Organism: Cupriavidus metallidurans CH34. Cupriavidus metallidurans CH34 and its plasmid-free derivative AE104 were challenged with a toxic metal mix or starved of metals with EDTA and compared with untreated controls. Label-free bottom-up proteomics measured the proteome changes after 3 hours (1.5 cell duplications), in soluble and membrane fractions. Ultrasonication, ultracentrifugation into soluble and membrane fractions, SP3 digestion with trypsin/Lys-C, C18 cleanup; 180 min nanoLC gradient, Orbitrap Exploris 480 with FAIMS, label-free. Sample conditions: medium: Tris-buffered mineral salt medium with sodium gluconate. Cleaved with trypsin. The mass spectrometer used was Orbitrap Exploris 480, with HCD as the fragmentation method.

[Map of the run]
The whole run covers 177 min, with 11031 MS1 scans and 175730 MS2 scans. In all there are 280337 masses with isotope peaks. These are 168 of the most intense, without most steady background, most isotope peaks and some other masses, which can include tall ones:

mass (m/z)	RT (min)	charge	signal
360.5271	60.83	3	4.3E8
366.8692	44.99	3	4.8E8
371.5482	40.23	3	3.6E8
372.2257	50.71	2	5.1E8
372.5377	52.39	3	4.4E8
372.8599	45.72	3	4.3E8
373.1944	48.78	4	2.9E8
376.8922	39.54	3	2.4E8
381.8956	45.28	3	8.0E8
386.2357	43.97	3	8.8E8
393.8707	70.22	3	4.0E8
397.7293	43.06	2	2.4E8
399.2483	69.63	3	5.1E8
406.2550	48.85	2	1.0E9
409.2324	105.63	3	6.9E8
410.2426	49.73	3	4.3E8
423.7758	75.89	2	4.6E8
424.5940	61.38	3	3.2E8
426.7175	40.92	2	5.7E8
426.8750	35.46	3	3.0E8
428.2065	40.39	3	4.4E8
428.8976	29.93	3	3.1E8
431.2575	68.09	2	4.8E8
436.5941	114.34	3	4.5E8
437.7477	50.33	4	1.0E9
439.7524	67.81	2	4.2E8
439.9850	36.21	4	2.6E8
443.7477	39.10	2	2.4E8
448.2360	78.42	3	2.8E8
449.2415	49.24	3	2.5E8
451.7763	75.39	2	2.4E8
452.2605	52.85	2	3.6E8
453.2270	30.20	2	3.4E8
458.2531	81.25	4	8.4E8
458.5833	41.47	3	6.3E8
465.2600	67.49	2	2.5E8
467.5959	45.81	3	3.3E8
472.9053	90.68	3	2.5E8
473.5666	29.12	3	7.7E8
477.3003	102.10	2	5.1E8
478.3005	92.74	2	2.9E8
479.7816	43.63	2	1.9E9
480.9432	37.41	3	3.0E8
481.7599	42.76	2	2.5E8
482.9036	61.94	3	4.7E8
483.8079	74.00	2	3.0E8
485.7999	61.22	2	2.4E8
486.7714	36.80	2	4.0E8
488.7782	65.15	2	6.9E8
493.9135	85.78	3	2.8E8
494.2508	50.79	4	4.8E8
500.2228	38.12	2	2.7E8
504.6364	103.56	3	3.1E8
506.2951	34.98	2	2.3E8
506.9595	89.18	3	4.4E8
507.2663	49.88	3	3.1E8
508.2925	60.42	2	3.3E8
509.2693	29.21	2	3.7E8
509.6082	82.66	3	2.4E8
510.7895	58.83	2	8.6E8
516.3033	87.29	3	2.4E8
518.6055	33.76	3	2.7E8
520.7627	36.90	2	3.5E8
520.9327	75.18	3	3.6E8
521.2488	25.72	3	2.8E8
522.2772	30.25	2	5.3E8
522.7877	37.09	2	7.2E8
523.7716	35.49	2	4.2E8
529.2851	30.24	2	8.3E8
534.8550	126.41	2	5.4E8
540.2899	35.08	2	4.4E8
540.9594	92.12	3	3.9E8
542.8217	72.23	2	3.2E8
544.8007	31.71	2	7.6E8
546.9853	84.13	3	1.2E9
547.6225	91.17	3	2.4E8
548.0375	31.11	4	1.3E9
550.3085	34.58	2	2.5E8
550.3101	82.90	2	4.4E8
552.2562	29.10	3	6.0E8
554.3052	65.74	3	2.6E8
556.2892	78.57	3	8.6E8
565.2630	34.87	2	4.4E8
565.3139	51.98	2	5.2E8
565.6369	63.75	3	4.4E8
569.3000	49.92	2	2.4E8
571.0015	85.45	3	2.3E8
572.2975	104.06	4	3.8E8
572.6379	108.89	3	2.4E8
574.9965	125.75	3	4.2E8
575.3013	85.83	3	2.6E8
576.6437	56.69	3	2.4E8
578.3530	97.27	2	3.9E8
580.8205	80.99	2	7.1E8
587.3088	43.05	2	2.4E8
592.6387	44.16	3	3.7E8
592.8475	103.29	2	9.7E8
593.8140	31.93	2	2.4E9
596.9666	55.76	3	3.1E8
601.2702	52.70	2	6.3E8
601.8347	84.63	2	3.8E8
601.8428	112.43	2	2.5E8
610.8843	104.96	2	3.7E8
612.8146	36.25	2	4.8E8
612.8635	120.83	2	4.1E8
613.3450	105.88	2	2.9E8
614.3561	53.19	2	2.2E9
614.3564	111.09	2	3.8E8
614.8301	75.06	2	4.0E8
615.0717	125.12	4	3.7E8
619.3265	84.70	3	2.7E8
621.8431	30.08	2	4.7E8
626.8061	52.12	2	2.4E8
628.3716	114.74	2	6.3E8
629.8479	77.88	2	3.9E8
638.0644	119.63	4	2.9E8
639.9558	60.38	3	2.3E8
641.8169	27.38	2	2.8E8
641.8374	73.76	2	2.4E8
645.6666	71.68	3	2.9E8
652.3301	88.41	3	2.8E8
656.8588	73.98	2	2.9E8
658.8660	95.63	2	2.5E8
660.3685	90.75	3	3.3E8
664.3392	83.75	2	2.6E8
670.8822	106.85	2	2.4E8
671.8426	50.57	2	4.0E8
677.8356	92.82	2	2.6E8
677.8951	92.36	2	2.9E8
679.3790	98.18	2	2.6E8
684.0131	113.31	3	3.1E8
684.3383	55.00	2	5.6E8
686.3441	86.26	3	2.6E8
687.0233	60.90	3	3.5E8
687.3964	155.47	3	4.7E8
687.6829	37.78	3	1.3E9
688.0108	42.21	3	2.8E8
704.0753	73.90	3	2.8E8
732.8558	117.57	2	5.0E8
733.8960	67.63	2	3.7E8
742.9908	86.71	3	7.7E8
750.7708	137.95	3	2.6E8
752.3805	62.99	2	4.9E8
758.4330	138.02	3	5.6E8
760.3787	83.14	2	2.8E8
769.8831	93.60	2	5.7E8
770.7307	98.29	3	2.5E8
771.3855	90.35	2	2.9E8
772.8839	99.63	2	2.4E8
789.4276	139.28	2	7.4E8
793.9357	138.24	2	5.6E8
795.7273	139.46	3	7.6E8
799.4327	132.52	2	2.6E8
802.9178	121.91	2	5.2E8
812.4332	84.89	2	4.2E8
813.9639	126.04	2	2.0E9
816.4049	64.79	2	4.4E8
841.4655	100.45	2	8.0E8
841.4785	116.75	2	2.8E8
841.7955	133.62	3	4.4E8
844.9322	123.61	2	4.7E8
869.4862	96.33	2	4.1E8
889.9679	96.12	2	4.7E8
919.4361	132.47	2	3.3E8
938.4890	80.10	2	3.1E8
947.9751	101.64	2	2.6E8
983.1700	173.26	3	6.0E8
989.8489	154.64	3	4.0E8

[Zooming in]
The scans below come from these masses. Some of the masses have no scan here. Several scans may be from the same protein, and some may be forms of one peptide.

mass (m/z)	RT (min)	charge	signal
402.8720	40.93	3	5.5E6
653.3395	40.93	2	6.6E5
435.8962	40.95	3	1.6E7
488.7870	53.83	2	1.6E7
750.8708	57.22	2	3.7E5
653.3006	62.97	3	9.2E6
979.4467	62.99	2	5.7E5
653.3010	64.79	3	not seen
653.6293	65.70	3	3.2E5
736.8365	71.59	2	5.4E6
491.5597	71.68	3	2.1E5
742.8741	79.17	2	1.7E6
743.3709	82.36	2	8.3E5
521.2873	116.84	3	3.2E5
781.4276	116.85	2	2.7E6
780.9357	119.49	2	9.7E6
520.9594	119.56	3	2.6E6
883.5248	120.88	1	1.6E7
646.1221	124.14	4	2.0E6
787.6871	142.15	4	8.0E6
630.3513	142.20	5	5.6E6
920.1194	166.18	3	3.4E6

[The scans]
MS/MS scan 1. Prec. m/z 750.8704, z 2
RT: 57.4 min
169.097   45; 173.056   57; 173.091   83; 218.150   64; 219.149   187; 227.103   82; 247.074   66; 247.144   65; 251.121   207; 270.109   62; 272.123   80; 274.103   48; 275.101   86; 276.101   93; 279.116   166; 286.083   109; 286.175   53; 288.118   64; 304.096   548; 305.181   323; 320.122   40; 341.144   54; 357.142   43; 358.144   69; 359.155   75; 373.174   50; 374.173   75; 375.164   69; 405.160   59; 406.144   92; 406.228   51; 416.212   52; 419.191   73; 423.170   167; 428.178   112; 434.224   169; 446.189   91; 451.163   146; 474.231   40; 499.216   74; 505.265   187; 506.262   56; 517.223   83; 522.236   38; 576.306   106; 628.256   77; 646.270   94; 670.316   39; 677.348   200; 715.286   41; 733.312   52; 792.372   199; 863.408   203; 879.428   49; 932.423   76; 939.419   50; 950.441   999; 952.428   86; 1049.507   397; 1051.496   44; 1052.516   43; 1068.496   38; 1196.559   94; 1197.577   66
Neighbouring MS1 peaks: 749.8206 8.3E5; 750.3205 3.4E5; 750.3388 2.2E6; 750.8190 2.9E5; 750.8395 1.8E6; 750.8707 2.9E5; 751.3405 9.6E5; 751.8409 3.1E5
Interpreted peaks: y6 670.32, b2 173.09, b3 286.18, y9-CH4SO 939.42, y11-H2O 1197.58
Putative peptide: TAIVLAM[Oxidation]DGSTYSR
Probability: 60%
Other possibilities: -
From: Universal stress protein, UspA family (uspA6, Q1LMK6), if the peptide is right
Probably mixed in: GDMFVSADTAAESAK (2+, m/z 750.34): b2 173.06, y2 218.15, b3 304.10, y3 305.18, y4 434.22, b4 451.16, y5 505.27, y7 677.35, y8 792.37, y9 863.41, y10 950.44, y11 1049.51

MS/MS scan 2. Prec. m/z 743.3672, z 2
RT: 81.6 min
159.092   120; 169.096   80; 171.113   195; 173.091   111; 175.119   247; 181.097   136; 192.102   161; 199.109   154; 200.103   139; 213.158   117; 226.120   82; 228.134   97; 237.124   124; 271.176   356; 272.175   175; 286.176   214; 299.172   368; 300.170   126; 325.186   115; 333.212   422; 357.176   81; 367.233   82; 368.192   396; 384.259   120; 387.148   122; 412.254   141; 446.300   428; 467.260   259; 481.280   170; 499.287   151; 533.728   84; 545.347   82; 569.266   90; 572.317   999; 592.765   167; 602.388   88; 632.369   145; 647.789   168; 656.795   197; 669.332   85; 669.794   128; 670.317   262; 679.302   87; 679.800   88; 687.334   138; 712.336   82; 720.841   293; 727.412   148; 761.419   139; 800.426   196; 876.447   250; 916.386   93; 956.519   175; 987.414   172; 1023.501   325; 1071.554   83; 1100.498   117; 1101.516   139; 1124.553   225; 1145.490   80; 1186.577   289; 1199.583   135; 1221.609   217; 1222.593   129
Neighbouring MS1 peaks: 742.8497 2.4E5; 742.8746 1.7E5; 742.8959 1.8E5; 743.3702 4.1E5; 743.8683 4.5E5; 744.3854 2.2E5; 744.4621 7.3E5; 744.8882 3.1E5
Interpreted peaks: y1 175.12, y5 572.32, y6 687.33, y7 800.43, y9 956.52, y10 1071.55, y11 1186.58, b2 300.17, y6-H2O 669.33, y6-NH3 670.32, a2 272.18, W immonium 159.09
Putative peptide: LWDDGVIDPAQTR
Probability: 85%
Other possibilities: -
From: Acetyl/propionyl-CoA carboxylase,carboxyltransferase subunit (accB, Q1LQT1)

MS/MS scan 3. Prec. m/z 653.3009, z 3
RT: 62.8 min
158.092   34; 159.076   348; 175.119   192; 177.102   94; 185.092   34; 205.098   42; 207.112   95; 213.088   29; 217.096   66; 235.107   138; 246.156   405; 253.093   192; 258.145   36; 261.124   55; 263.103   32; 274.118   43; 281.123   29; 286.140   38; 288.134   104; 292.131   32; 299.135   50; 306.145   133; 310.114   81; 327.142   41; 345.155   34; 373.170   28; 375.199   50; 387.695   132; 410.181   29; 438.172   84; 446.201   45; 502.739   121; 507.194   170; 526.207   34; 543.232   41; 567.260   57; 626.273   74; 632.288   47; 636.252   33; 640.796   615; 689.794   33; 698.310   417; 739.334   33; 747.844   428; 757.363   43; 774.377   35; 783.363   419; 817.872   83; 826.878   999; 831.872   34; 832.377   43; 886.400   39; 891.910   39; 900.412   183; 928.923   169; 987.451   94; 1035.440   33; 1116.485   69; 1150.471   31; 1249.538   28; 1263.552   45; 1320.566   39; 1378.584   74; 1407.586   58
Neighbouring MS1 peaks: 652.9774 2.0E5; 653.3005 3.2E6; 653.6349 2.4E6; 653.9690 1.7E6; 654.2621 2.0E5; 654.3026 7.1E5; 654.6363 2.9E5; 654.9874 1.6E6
Interpreted peaks: y1 175.12, y2 246.16, y3 375.20, y6 774.38, y6 2+ 387.70, y8 2+ 502.74, y9 2+ 567.26, y10 2+ 640.80, y11 2+ 698.31, y12 2+ 747.84, y13 2+ 783.36, y14 2+ 826.88, y15 2+ 900.41, y16 2+ 928.92, b2 159.08, b3 306.15, y1-NH3 158.09, y6-NH3 757.36, y7-NH3 886.40, y8-NH3 987.45, y9-NH3 1116.49, y10-NH3 1263.55, y10-NH3 2+ 632.29, y11-NH3 1378.58, y11-NH3 2+ 689.79, y12-NH3 2+ 739.33, y14-H2O 2+ 817.87, b3-H2O 288.13, b5-H2O 446.20, internal GF-CO 177.10, internal GF 205.10, internal FS-CO 207.11, internal FS-H2O 217.10, internal FS 235.11, internal SAV 258.15, internal DF 263.10, internal GFS-H2O 274.12, internal AVD 286.14, internal GFS 292.13, internal SAVD 373.17
Putative peptide: TGFSAVDFETENREEAR
Probability: 99%
Other possibilities: -
From: Universal stress protein, UspA family (uspA6, Q1LMK6)

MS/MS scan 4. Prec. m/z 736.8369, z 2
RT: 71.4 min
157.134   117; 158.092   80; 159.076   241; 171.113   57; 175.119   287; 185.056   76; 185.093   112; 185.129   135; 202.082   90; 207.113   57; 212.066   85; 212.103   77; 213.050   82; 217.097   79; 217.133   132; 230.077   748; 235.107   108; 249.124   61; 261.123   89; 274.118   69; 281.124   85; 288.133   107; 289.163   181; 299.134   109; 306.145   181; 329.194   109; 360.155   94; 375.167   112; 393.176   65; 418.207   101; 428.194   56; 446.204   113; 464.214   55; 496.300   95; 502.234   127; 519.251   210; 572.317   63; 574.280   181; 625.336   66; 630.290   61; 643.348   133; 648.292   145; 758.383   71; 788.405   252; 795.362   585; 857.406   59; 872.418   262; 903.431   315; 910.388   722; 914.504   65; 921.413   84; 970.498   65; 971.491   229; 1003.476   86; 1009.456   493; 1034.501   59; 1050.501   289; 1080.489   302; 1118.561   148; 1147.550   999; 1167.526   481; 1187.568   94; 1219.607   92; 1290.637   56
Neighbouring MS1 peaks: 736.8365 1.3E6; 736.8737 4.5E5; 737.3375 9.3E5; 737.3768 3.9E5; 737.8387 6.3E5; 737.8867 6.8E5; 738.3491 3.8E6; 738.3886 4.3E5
Compared with scan 3, the neutral mass is about 485.22 Da lighter. Shared peaks include that scan's b2, b3 and y1. Shifted by that mass: scan 3's y6 to 289.16 (y2 here).
Interpreted peaks: y1 175.12, y2 289.16, y3 418.21, y4 519.25, y5 648.29, y6 795.36, y7 910.39, y8 1009.46, y9 1080.49, y10 1167.53, b2 159.08, b3 306.15, b4 393.18, b5 464.21, y1-NH3 158.09, b3-H2O 288.13, b4-H2O 375.17, b5-H2O 446.20, internal AV 171.11, internal FS-CO 207.11, internal FS-H2O 217.10, internal FS 235.11
Putative peptide: TGFSAVDFETENR
Probability: 99%
Other possibilities: -
From: Universal stress protein, UspA family (uspA6, Q1LMK6)

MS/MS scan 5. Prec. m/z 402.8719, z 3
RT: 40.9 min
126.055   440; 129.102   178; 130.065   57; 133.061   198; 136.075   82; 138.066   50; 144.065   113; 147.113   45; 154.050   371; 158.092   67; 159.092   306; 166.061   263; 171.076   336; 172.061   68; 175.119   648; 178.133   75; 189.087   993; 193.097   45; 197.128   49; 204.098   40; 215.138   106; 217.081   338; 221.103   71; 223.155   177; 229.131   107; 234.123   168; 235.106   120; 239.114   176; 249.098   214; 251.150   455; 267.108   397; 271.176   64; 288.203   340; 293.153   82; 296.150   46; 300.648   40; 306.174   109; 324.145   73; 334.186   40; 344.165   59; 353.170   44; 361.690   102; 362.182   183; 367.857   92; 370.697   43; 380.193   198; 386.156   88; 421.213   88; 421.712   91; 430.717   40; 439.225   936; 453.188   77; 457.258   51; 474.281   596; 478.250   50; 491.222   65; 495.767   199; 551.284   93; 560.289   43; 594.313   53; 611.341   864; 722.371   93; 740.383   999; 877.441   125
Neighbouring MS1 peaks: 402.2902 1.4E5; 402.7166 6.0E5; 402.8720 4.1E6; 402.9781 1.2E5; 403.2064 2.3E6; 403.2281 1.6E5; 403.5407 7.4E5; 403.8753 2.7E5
Interpreted peaks: y1 175.12, y2 288.20, y3 474.28, y4 611.34, y4 2+ 306.17, y5 740.38, y5 2+ 370.70, y6 877.44, y6 2+ 439.23, y6 3+ 293.15, y7 2+ 495.77, y8 2+ 560.29, b2 217.08, y1-NH3 158.09, y2-NH3 271.18, y3-NH3 457.26, y3-NH3 2+ 229.13, y4-NH3 594.31, y5-H2O 722.37, y5-H2O 2+ 361.69, y5-NH3 2+ 362.18, y8-H2O 2+ 551.28, a2 189.09, internal LH-CO 223.16, internal HE-CO 239.11, internal HE-H2O 249.10, internal LH 251.15, internal HE 267.11, internal HW-CO 296.15, internal HW 324.15, internal ELH 380.19, internal EHW 453.19, W immonium 159.09
Putative peptide: SELHEHWLR
Probability: 99%
Other possibilities: -
From: Universal stress protein, UspA family (uspA6, Q1LMK6)

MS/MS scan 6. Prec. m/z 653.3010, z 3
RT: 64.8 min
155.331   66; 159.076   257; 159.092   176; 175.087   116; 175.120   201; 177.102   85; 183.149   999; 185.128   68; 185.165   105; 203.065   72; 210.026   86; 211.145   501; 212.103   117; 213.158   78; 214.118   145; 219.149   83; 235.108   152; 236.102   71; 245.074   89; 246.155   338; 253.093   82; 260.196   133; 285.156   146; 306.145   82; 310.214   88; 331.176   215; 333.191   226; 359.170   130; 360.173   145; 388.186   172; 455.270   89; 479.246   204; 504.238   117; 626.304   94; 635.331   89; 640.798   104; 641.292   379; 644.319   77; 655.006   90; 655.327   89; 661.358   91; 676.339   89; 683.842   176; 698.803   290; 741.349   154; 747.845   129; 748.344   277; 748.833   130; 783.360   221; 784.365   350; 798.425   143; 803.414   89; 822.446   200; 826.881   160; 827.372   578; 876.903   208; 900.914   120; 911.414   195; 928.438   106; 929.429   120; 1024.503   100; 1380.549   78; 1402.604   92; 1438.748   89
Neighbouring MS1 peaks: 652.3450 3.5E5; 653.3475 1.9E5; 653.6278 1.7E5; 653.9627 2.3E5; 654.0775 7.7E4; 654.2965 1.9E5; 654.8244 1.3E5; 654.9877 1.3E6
The same precursor as scan 3, but 2 min later. Recurring here: scan 3's b2, b3, y1, y2, y10 2+, y12 2+, y13 2+ and y14 2+.
Interpreted peaks: y1 175.12, y2 246.16, y4 504.24, y10 2+ 640.80, y12 2+ 747.85, y13 2+ 783.36, y14 2+ 826.88, b2 159.08, b3 306.15
Putative peptide: TGFSAVDFETENREEAR
Probability: 90%
Other possibilities: -
From: Universal stress protein, UspA family (uspA6, Q1LMK6)

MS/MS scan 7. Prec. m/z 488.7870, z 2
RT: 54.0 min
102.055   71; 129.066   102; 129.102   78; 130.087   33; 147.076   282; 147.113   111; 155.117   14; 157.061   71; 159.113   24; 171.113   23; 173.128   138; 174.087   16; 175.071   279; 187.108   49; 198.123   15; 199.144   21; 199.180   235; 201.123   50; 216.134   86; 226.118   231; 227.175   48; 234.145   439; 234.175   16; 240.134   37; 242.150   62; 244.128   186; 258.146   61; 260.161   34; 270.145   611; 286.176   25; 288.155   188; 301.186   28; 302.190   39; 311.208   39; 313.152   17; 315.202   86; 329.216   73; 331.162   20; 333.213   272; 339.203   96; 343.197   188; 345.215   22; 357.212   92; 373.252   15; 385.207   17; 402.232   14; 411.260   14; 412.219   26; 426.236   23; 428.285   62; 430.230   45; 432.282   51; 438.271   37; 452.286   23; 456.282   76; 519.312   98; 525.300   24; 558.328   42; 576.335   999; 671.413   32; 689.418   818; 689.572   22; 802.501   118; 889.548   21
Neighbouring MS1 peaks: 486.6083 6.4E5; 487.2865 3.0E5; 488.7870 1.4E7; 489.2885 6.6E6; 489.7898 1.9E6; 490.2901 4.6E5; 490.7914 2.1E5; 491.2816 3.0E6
Interpreted peaks: y1 147.11, y2 234.15, y3 333.21, y4 432.28, y5 519.31, y5 2+ 260.16, y6 576.34, y7 689.42, y7 2+ 345.22, y8 802.50, b2 175.07, b3 288.16, y1-H2O 129.10, y1-NH3 130.09, y2-H2O 216.13, y3-H2O 315.20, y6-H2O 558.33, y7-H2O 671.41, b2-H2O 157.06, b3-H2O 270.15, a2 147.08, internal SV-CO 159.11, internal IG 171.11, internal SI-CO 173.13, internal SV 187.11, internal VV 199.14, internal II-CO 199.18, internal SI 201.12, internal GSV-H2O 226.12, internal II 227.18, internal IGS-H2O 240.13, internal GSV 244.13, internal IGS 258.15, internal SVV 286.18, internal GSVV 343.20, internal IGSV 357.21
Putative peptide: SSIIGSVVSK
Probability: 99%
Other possibilities: -
From: Universal stress protein, UspA family (uspA6, Q1LMK6)

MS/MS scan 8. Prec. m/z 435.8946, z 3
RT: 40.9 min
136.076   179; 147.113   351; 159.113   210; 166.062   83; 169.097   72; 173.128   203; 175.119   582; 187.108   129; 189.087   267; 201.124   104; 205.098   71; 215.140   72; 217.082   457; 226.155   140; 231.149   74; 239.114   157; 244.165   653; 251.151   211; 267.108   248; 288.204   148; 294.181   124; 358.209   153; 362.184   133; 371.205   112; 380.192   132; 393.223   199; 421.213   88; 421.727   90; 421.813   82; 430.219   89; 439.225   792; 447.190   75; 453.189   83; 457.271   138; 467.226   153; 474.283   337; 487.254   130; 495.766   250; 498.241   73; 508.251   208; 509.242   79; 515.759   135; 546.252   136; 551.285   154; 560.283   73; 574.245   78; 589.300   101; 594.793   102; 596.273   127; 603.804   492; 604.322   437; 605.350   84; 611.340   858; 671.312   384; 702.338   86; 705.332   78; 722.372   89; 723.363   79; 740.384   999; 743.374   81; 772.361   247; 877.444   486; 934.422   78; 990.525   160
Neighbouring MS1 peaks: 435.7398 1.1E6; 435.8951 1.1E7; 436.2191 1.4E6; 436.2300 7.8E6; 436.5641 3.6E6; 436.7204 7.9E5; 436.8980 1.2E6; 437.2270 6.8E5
Relative to scan 5, the neutral mass is about 99.07 Da heavier. The two peak together, so the shorter may have broken off the longer in the ion source. Recurring here: scan 5's y2, y3, y4, y5, y6, y6 2+, y7 2+ and y8 2+.
Interpreted peaks: y1 175.12, y2 288.20, y3 474.28, y4 611.34, y5 740.38, y6 877.44, y6 2+ 439.23, y7 990.53, y7 2+ 495.77, y8 2+ 560.28, y9 2+ 603.80, b2 187.11, y5-H2O 722.37, y5-NH3 723.36, y5-NH3 2+ 362.18, y7-NH3 2+ 487.25, y8-H2O 2+ 551.29, y9-H2O 2+ 594.79, b2-H2O 169.10, a2 159.11, parent-NH3 3+ 430.22, internal SE-CO 189.09, internal SE 217.08, internal HE-CO 239.11, internal LH 251.15, internal HE 267.11, internal ELH 380.19, internal EHW 453.19, internal SELH 467.23
Putative peptide: VSELHEHWLR
Probability: 99%
Other possibilities: -
From: Universal stress protein, UspA family (uspA6, Q1LMK6)

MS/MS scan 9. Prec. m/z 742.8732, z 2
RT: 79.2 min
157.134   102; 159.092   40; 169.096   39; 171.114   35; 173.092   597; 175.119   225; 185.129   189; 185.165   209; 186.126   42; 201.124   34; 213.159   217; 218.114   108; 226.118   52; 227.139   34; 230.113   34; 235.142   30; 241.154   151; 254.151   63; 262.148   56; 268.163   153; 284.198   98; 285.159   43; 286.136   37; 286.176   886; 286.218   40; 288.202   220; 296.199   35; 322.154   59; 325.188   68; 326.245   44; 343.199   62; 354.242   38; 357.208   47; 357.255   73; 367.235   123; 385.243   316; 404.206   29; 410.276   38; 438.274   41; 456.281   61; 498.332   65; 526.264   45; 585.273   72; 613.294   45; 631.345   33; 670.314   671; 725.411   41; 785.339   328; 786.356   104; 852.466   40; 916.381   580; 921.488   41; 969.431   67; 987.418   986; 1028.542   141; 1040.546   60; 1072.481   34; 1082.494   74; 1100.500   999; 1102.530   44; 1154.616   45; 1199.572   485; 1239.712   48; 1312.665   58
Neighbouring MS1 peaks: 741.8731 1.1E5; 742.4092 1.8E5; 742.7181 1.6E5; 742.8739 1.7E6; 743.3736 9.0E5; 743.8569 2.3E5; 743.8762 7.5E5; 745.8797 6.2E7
Interpreted peaks: y1 175.12, y2 262.15, y4 526.26, y5 613.29, y6 670.31, y7 785.34, y8 916.38, y9 987.42, y10 1100.50, y11 1199.57, y12 1312.67, b2 173.09, b3 286.18, b4 385.24, b5 498.33, y10-H2O 1082.49, b3-H2O 268.16, b4-H2O 367.24, internal AI-CO 157.13, internal AI 185.13, internal IV-CO 185.17, internal IV 213.16, internal AIV 284.20, internal IVL 326.25
Putative peptide: TAIVLAMDGSTYSR
Probability: 99%
Other possibilities: -
From: Universal stress protein, UspA family (uspA6, Q1LMK6)

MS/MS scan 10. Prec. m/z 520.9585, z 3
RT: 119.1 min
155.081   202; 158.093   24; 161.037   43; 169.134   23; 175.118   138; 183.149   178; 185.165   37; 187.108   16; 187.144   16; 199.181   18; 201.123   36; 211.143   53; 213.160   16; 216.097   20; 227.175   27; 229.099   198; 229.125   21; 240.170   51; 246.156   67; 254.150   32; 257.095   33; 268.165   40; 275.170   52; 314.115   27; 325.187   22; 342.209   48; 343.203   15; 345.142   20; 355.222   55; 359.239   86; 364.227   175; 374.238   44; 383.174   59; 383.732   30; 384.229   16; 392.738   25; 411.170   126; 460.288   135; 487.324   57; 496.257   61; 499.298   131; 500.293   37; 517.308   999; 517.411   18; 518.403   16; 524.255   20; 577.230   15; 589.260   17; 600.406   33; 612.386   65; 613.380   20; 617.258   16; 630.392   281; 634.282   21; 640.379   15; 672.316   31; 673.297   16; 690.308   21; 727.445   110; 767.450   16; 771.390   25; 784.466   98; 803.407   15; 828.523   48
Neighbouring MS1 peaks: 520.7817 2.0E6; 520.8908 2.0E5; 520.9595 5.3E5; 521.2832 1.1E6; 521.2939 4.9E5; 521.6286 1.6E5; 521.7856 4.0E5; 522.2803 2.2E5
Interpreted peaks: y3 275.17, y4 374.24, y5 487.32, y6 600.41, y8 828.52, b6 634.28, y2-NH3 201.12, b6-NH3 617.26
Putative peptide: FATENAVDLIIVGAK
Probability: 90%
Other possibilities: -
From: Universal stress protein, UspA family (uspA6, Q1LMK6)

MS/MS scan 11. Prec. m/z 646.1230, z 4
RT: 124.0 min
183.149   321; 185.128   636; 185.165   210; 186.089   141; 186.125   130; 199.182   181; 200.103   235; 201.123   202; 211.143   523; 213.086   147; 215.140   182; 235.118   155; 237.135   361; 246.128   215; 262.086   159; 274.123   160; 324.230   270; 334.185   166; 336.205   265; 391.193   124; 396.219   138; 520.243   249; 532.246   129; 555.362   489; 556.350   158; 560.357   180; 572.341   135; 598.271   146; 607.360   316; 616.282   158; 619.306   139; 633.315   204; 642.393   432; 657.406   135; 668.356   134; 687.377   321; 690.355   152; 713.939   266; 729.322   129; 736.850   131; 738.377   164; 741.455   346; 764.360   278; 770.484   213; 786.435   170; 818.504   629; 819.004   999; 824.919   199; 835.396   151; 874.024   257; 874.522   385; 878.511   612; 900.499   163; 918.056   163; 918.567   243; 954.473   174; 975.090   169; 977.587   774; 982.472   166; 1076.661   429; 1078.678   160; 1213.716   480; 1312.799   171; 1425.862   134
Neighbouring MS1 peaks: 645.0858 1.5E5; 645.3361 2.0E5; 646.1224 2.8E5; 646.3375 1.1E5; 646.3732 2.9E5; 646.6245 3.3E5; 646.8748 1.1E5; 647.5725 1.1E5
Interpreted peaks: y5 555.36, y6 642.39, y7 741.46, y8 878.51, y9 977.59, y10 1076.66, y11 1213.72, y11 2+ 607.36, y12 1312.80, y13 1425.86, y15 2+ 818.50, y17 2+ 918.06, b2 185.13, y16-NH3 2+ 874.02, b6-H2O 616.28, internal PLI 324.23, internal VHV 336.21, internal PLIVH 560.36, y15 2+ isotope 819.00, y16-NH3 2+ isotope 874.52
Putative peptide: LASTTC[Carbamidomethyl]LAQPLIVHVVHVSPILGR
Probability: 99%
Other possibilities: -
From: Universal stress protein, UspA family (uspA6, Q1LMK6)

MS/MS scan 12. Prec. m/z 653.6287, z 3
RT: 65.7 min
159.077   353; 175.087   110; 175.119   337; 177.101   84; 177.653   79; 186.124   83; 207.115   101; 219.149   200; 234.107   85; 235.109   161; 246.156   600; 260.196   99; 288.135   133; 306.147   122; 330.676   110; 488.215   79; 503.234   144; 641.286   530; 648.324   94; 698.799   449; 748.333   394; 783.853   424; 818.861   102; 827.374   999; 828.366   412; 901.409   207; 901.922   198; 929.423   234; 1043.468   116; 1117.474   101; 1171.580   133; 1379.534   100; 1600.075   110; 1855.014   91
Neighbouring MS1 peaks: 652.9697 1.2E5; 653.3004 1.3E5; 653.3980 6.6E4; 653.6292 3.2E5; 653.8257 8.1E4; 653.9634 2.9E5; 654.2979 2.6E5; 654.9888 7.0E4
Relative to scan 6, this peptide measures about 0.98 Da heavier. Shared peaks include that scan's b2, b3, y1 and y2. Shifted by that mass, divided by the ion's charge: scan 6's y10 2+ to 641.29, y12 2+ to 748.33, y13 2+ to 783.85, y14 2+ to 827.37.
Interpreted peaks: y1 175.12, y2 246.16, y5 2+ 330.68, y8 2+ 503.23, y10 2+ 641.29, y11 2+ 698.80, y12 2+ 748.33, y13 2+ 783.85, y14 2+ 827.37, y16 2+ 929.42, b2 159.08, b3 306.15, y9-NH3 1117.47, y14-NH3 2+ 818.86, b3-H2O 288.14, internal FS-CO 207.12, internal FS 235.11
Putative peptide: TGFSAVDFETEN[Deamidated]REEAR
Probability: 95%
Other possibilities: -
From: Universal stress protein, UspA family (uspA6, Q1LMK6)

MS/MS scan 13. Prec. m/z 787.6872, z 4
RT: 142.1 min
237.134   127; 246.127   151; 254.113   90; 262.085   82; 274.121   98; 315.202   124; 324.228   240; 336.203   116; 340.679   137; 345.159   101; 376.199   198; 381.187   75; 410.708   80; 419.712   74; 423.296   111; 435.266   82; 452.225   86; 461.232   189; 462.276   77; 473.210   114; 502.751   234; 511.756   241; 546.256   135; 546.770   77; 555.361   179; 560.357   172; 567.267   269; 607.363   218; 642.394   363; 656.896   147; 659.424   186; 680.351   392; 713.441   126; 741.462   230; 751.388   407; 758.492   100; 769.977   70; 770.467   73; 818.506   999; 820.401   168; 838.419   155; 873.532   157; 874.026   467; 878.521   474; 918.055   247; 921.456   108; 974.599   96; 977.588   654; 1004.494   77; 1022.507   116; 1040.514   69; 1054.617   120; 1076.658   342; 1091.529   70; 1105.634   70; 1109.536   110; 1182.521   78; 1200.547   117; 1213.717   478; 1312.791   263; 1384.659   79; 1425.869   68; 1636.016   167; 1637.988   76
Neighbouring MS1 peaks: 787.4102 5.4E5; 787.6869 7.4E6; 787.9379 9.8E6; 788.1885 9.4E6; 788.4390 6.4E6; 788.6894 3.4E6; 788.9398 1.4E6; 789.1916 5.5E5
Relative to scan 11, the neutral mass is about 566.26 Da heavier. Recurring here: scan 11's y9, y10, y11, y11 2+, y12, y13, y15 2+ and y17 2+. Shifted by that mass: that scan's b2 to 751.39 (b7 here).
Interpreted peaks: y5 555.36, y6 642.39, y7 741.46, y8 878.52, y9 977.59, y10 1076.66, y11 1213.72, y11 2+ 607.36, y12 1312.79, y12 2+ 656.90, y13 1425.87, y13 2+ 713.44, y14 2+ 769.98, y15 1636.02, y15 2+ 818.51, y17 2+ 918.06, y18 2+ 974.60, y19 2+ 1054.62, b4 381.19, b5 567.27, b6 680.35, b6 2+ 340.68, b7 751.39, b7 2+ 376.20, b8 838.42, b8 2+ 419.71, b10 1040.51, b11 1200.55, b13 1384.66, y16-H2O 2+ 873.53, y16-NH3 2+ 874.03, b8-H2O 2+ 410.71, b9-H2O 921.46, b9-H2O 2+ 461.23, b10-H2O 1022.51, b10-H2O 2+ 511.76, internal VH 237.13, internal C[Carbamidomethyl]L-CO 246.13, internal TC[Carbamidomethyl] 262.09, internal C[Carbamidomethyl]L 274.12, internal PLI 324.23, internal VHV 336.20, internal C[Carbamidomethyl]LA 345.16, internal PLIV 423.30, internal PLIVH 560.36, internal PLIVHV 659.42
Putative peptide: HAATWLASTTC[Carbamidomethyl]LAQPLIVHVVHVSPILGR
Probability: 99%
Other possibilities: -
From: Universal stress protein, UspA family (uspA6, Q1LMK6)

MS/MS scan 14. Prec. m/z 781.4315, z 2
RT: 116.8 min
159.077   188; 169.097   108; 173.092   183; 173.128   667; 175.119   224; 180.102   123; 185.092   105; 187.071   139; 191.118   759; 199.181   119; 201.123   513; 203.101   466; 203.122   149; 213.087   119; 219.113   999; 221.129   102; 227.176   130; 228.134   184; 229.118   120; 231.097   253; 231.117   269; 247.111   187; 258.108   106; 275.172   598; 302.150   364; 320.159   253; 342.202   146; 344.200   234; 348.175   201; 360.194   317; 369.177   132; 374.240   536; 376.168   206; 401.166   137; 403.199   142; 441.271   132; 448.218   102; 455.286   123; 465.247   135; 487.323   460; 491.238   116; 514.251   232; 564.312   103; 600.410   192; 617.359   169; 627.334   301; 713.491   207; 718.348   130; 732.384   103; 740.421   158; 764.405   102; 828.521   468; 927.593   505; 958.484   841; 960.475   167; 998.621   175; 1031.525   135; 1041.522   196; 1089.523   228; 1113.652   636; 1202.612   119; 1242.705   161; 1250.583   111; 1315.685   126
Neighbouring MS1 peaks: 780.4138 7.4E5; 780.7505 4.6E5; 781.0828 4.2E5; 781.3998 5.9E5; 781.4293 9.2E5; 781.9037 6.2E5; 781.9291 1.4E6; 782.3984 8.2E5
Compared with scan 10, the neutral mass is about 0.99 Da heavier. The peaks in common include that scan's y3, y4, y5, y6 and y8.
Interpreted peaks: y3 275.17, y4 374.24, y5 487.32, y6 600.41, y7 713.49, y8 828.52, y9 927.59, y10 998.62, y11 1113.65, y12 1242.71, b2 219.11, b3 320.16, y2-NH3 201.12, y9-H2O 2+ 455.29, b3-H2O 302.15, a2 191.12, internal N[Deamidated]A-CO 159.08, internal AT 173.09, internal N[Deamidated]A 187.07, internal LI-CO 199.18, internal TE-CO 203.10, internal TE-H2O 213.09, internal LI 227.18, internal VGA 228.13, internal DL 229.12, internal TE 231.10, internal DLI 342.20, internal N[Deamidated]AVD 401.17, internal VDLI 441.27
Putative peptide: FATEN[Deamidated]AVDLIIVGAK
Probability: 90%
Other possibilities: -
From: Universal stress protein, UspA family (uspA6, Q1LMK6)

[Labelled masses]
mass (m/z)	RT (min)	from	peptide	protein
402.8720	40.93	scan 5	SELHEHWLR	uspA6
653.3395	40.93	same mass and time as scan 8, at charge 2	VSELHEHWLR	uspA6
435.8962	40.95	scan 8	VSELHEHWLR	uspA6
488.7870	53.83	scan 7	SSIIGSVVSK	uspA6
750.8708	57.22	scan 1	TAIVLAM[Oxidation]DGSTYSR (uncertain)	uspA6, if the peptide is right
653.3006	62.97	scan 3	TGFSAVDFETENREEAR	uspA6
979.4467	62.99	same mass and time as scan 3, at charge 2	TGFSAVDFETENREEAR	uspA6
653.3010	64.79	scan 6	TGFSAVDFETENREEAR	uspA6
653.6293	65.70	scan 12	TGFSAVDFETEN[Deamidated]REEAR	uspA6
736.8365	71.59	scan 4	TGFSAVDFETENR	uspA6
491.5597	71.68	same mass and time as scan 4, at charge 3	TGFSAVDFETENR	uspA6
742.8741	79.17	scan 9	TAIVLAMDGSTYSR	uspA6
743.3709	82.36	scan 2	LWDDGVIDPAQTR	accB
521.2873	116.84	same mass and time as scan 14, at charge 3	FATEN[Deamidated]AVDLIIVGAK	uspA6
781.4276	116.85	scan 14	FATEN[Deamidated]AVDLIIVGAK	uspA6
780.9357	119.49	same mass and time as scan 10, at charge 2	FATENAVDLIIVGAK	uspA6
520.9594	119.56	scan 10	FATENAVDLIIVGAK	uspA6
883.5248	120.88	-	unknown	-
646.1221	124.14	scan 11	LASTTC[Carbamidomethyl]LAQPLIVHVVHVSPILGR	uspA6
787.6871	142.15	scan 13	HAATWLASTTC[Carbamidomethyl]LAQPLIVHVVHVSPILGR	uspA6
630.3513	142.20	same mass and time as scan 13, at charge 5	HAATWLASTTC[Carbamidomethyl]LAQPLIVHVVHVSPILGR	uspA6
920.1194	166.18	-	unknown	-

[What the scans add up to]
- Scans 3, 4, 5, 6, 7, 8, 9, 10, 11, 12, 13 and 14: 9 peptides of Universal stress protein, UspA family (uspA6, Q1LMK6). These scans cover residues 2-61, 75-84, 94-108 and 115-124 of its 143 residues. Scan 1 may belong here too.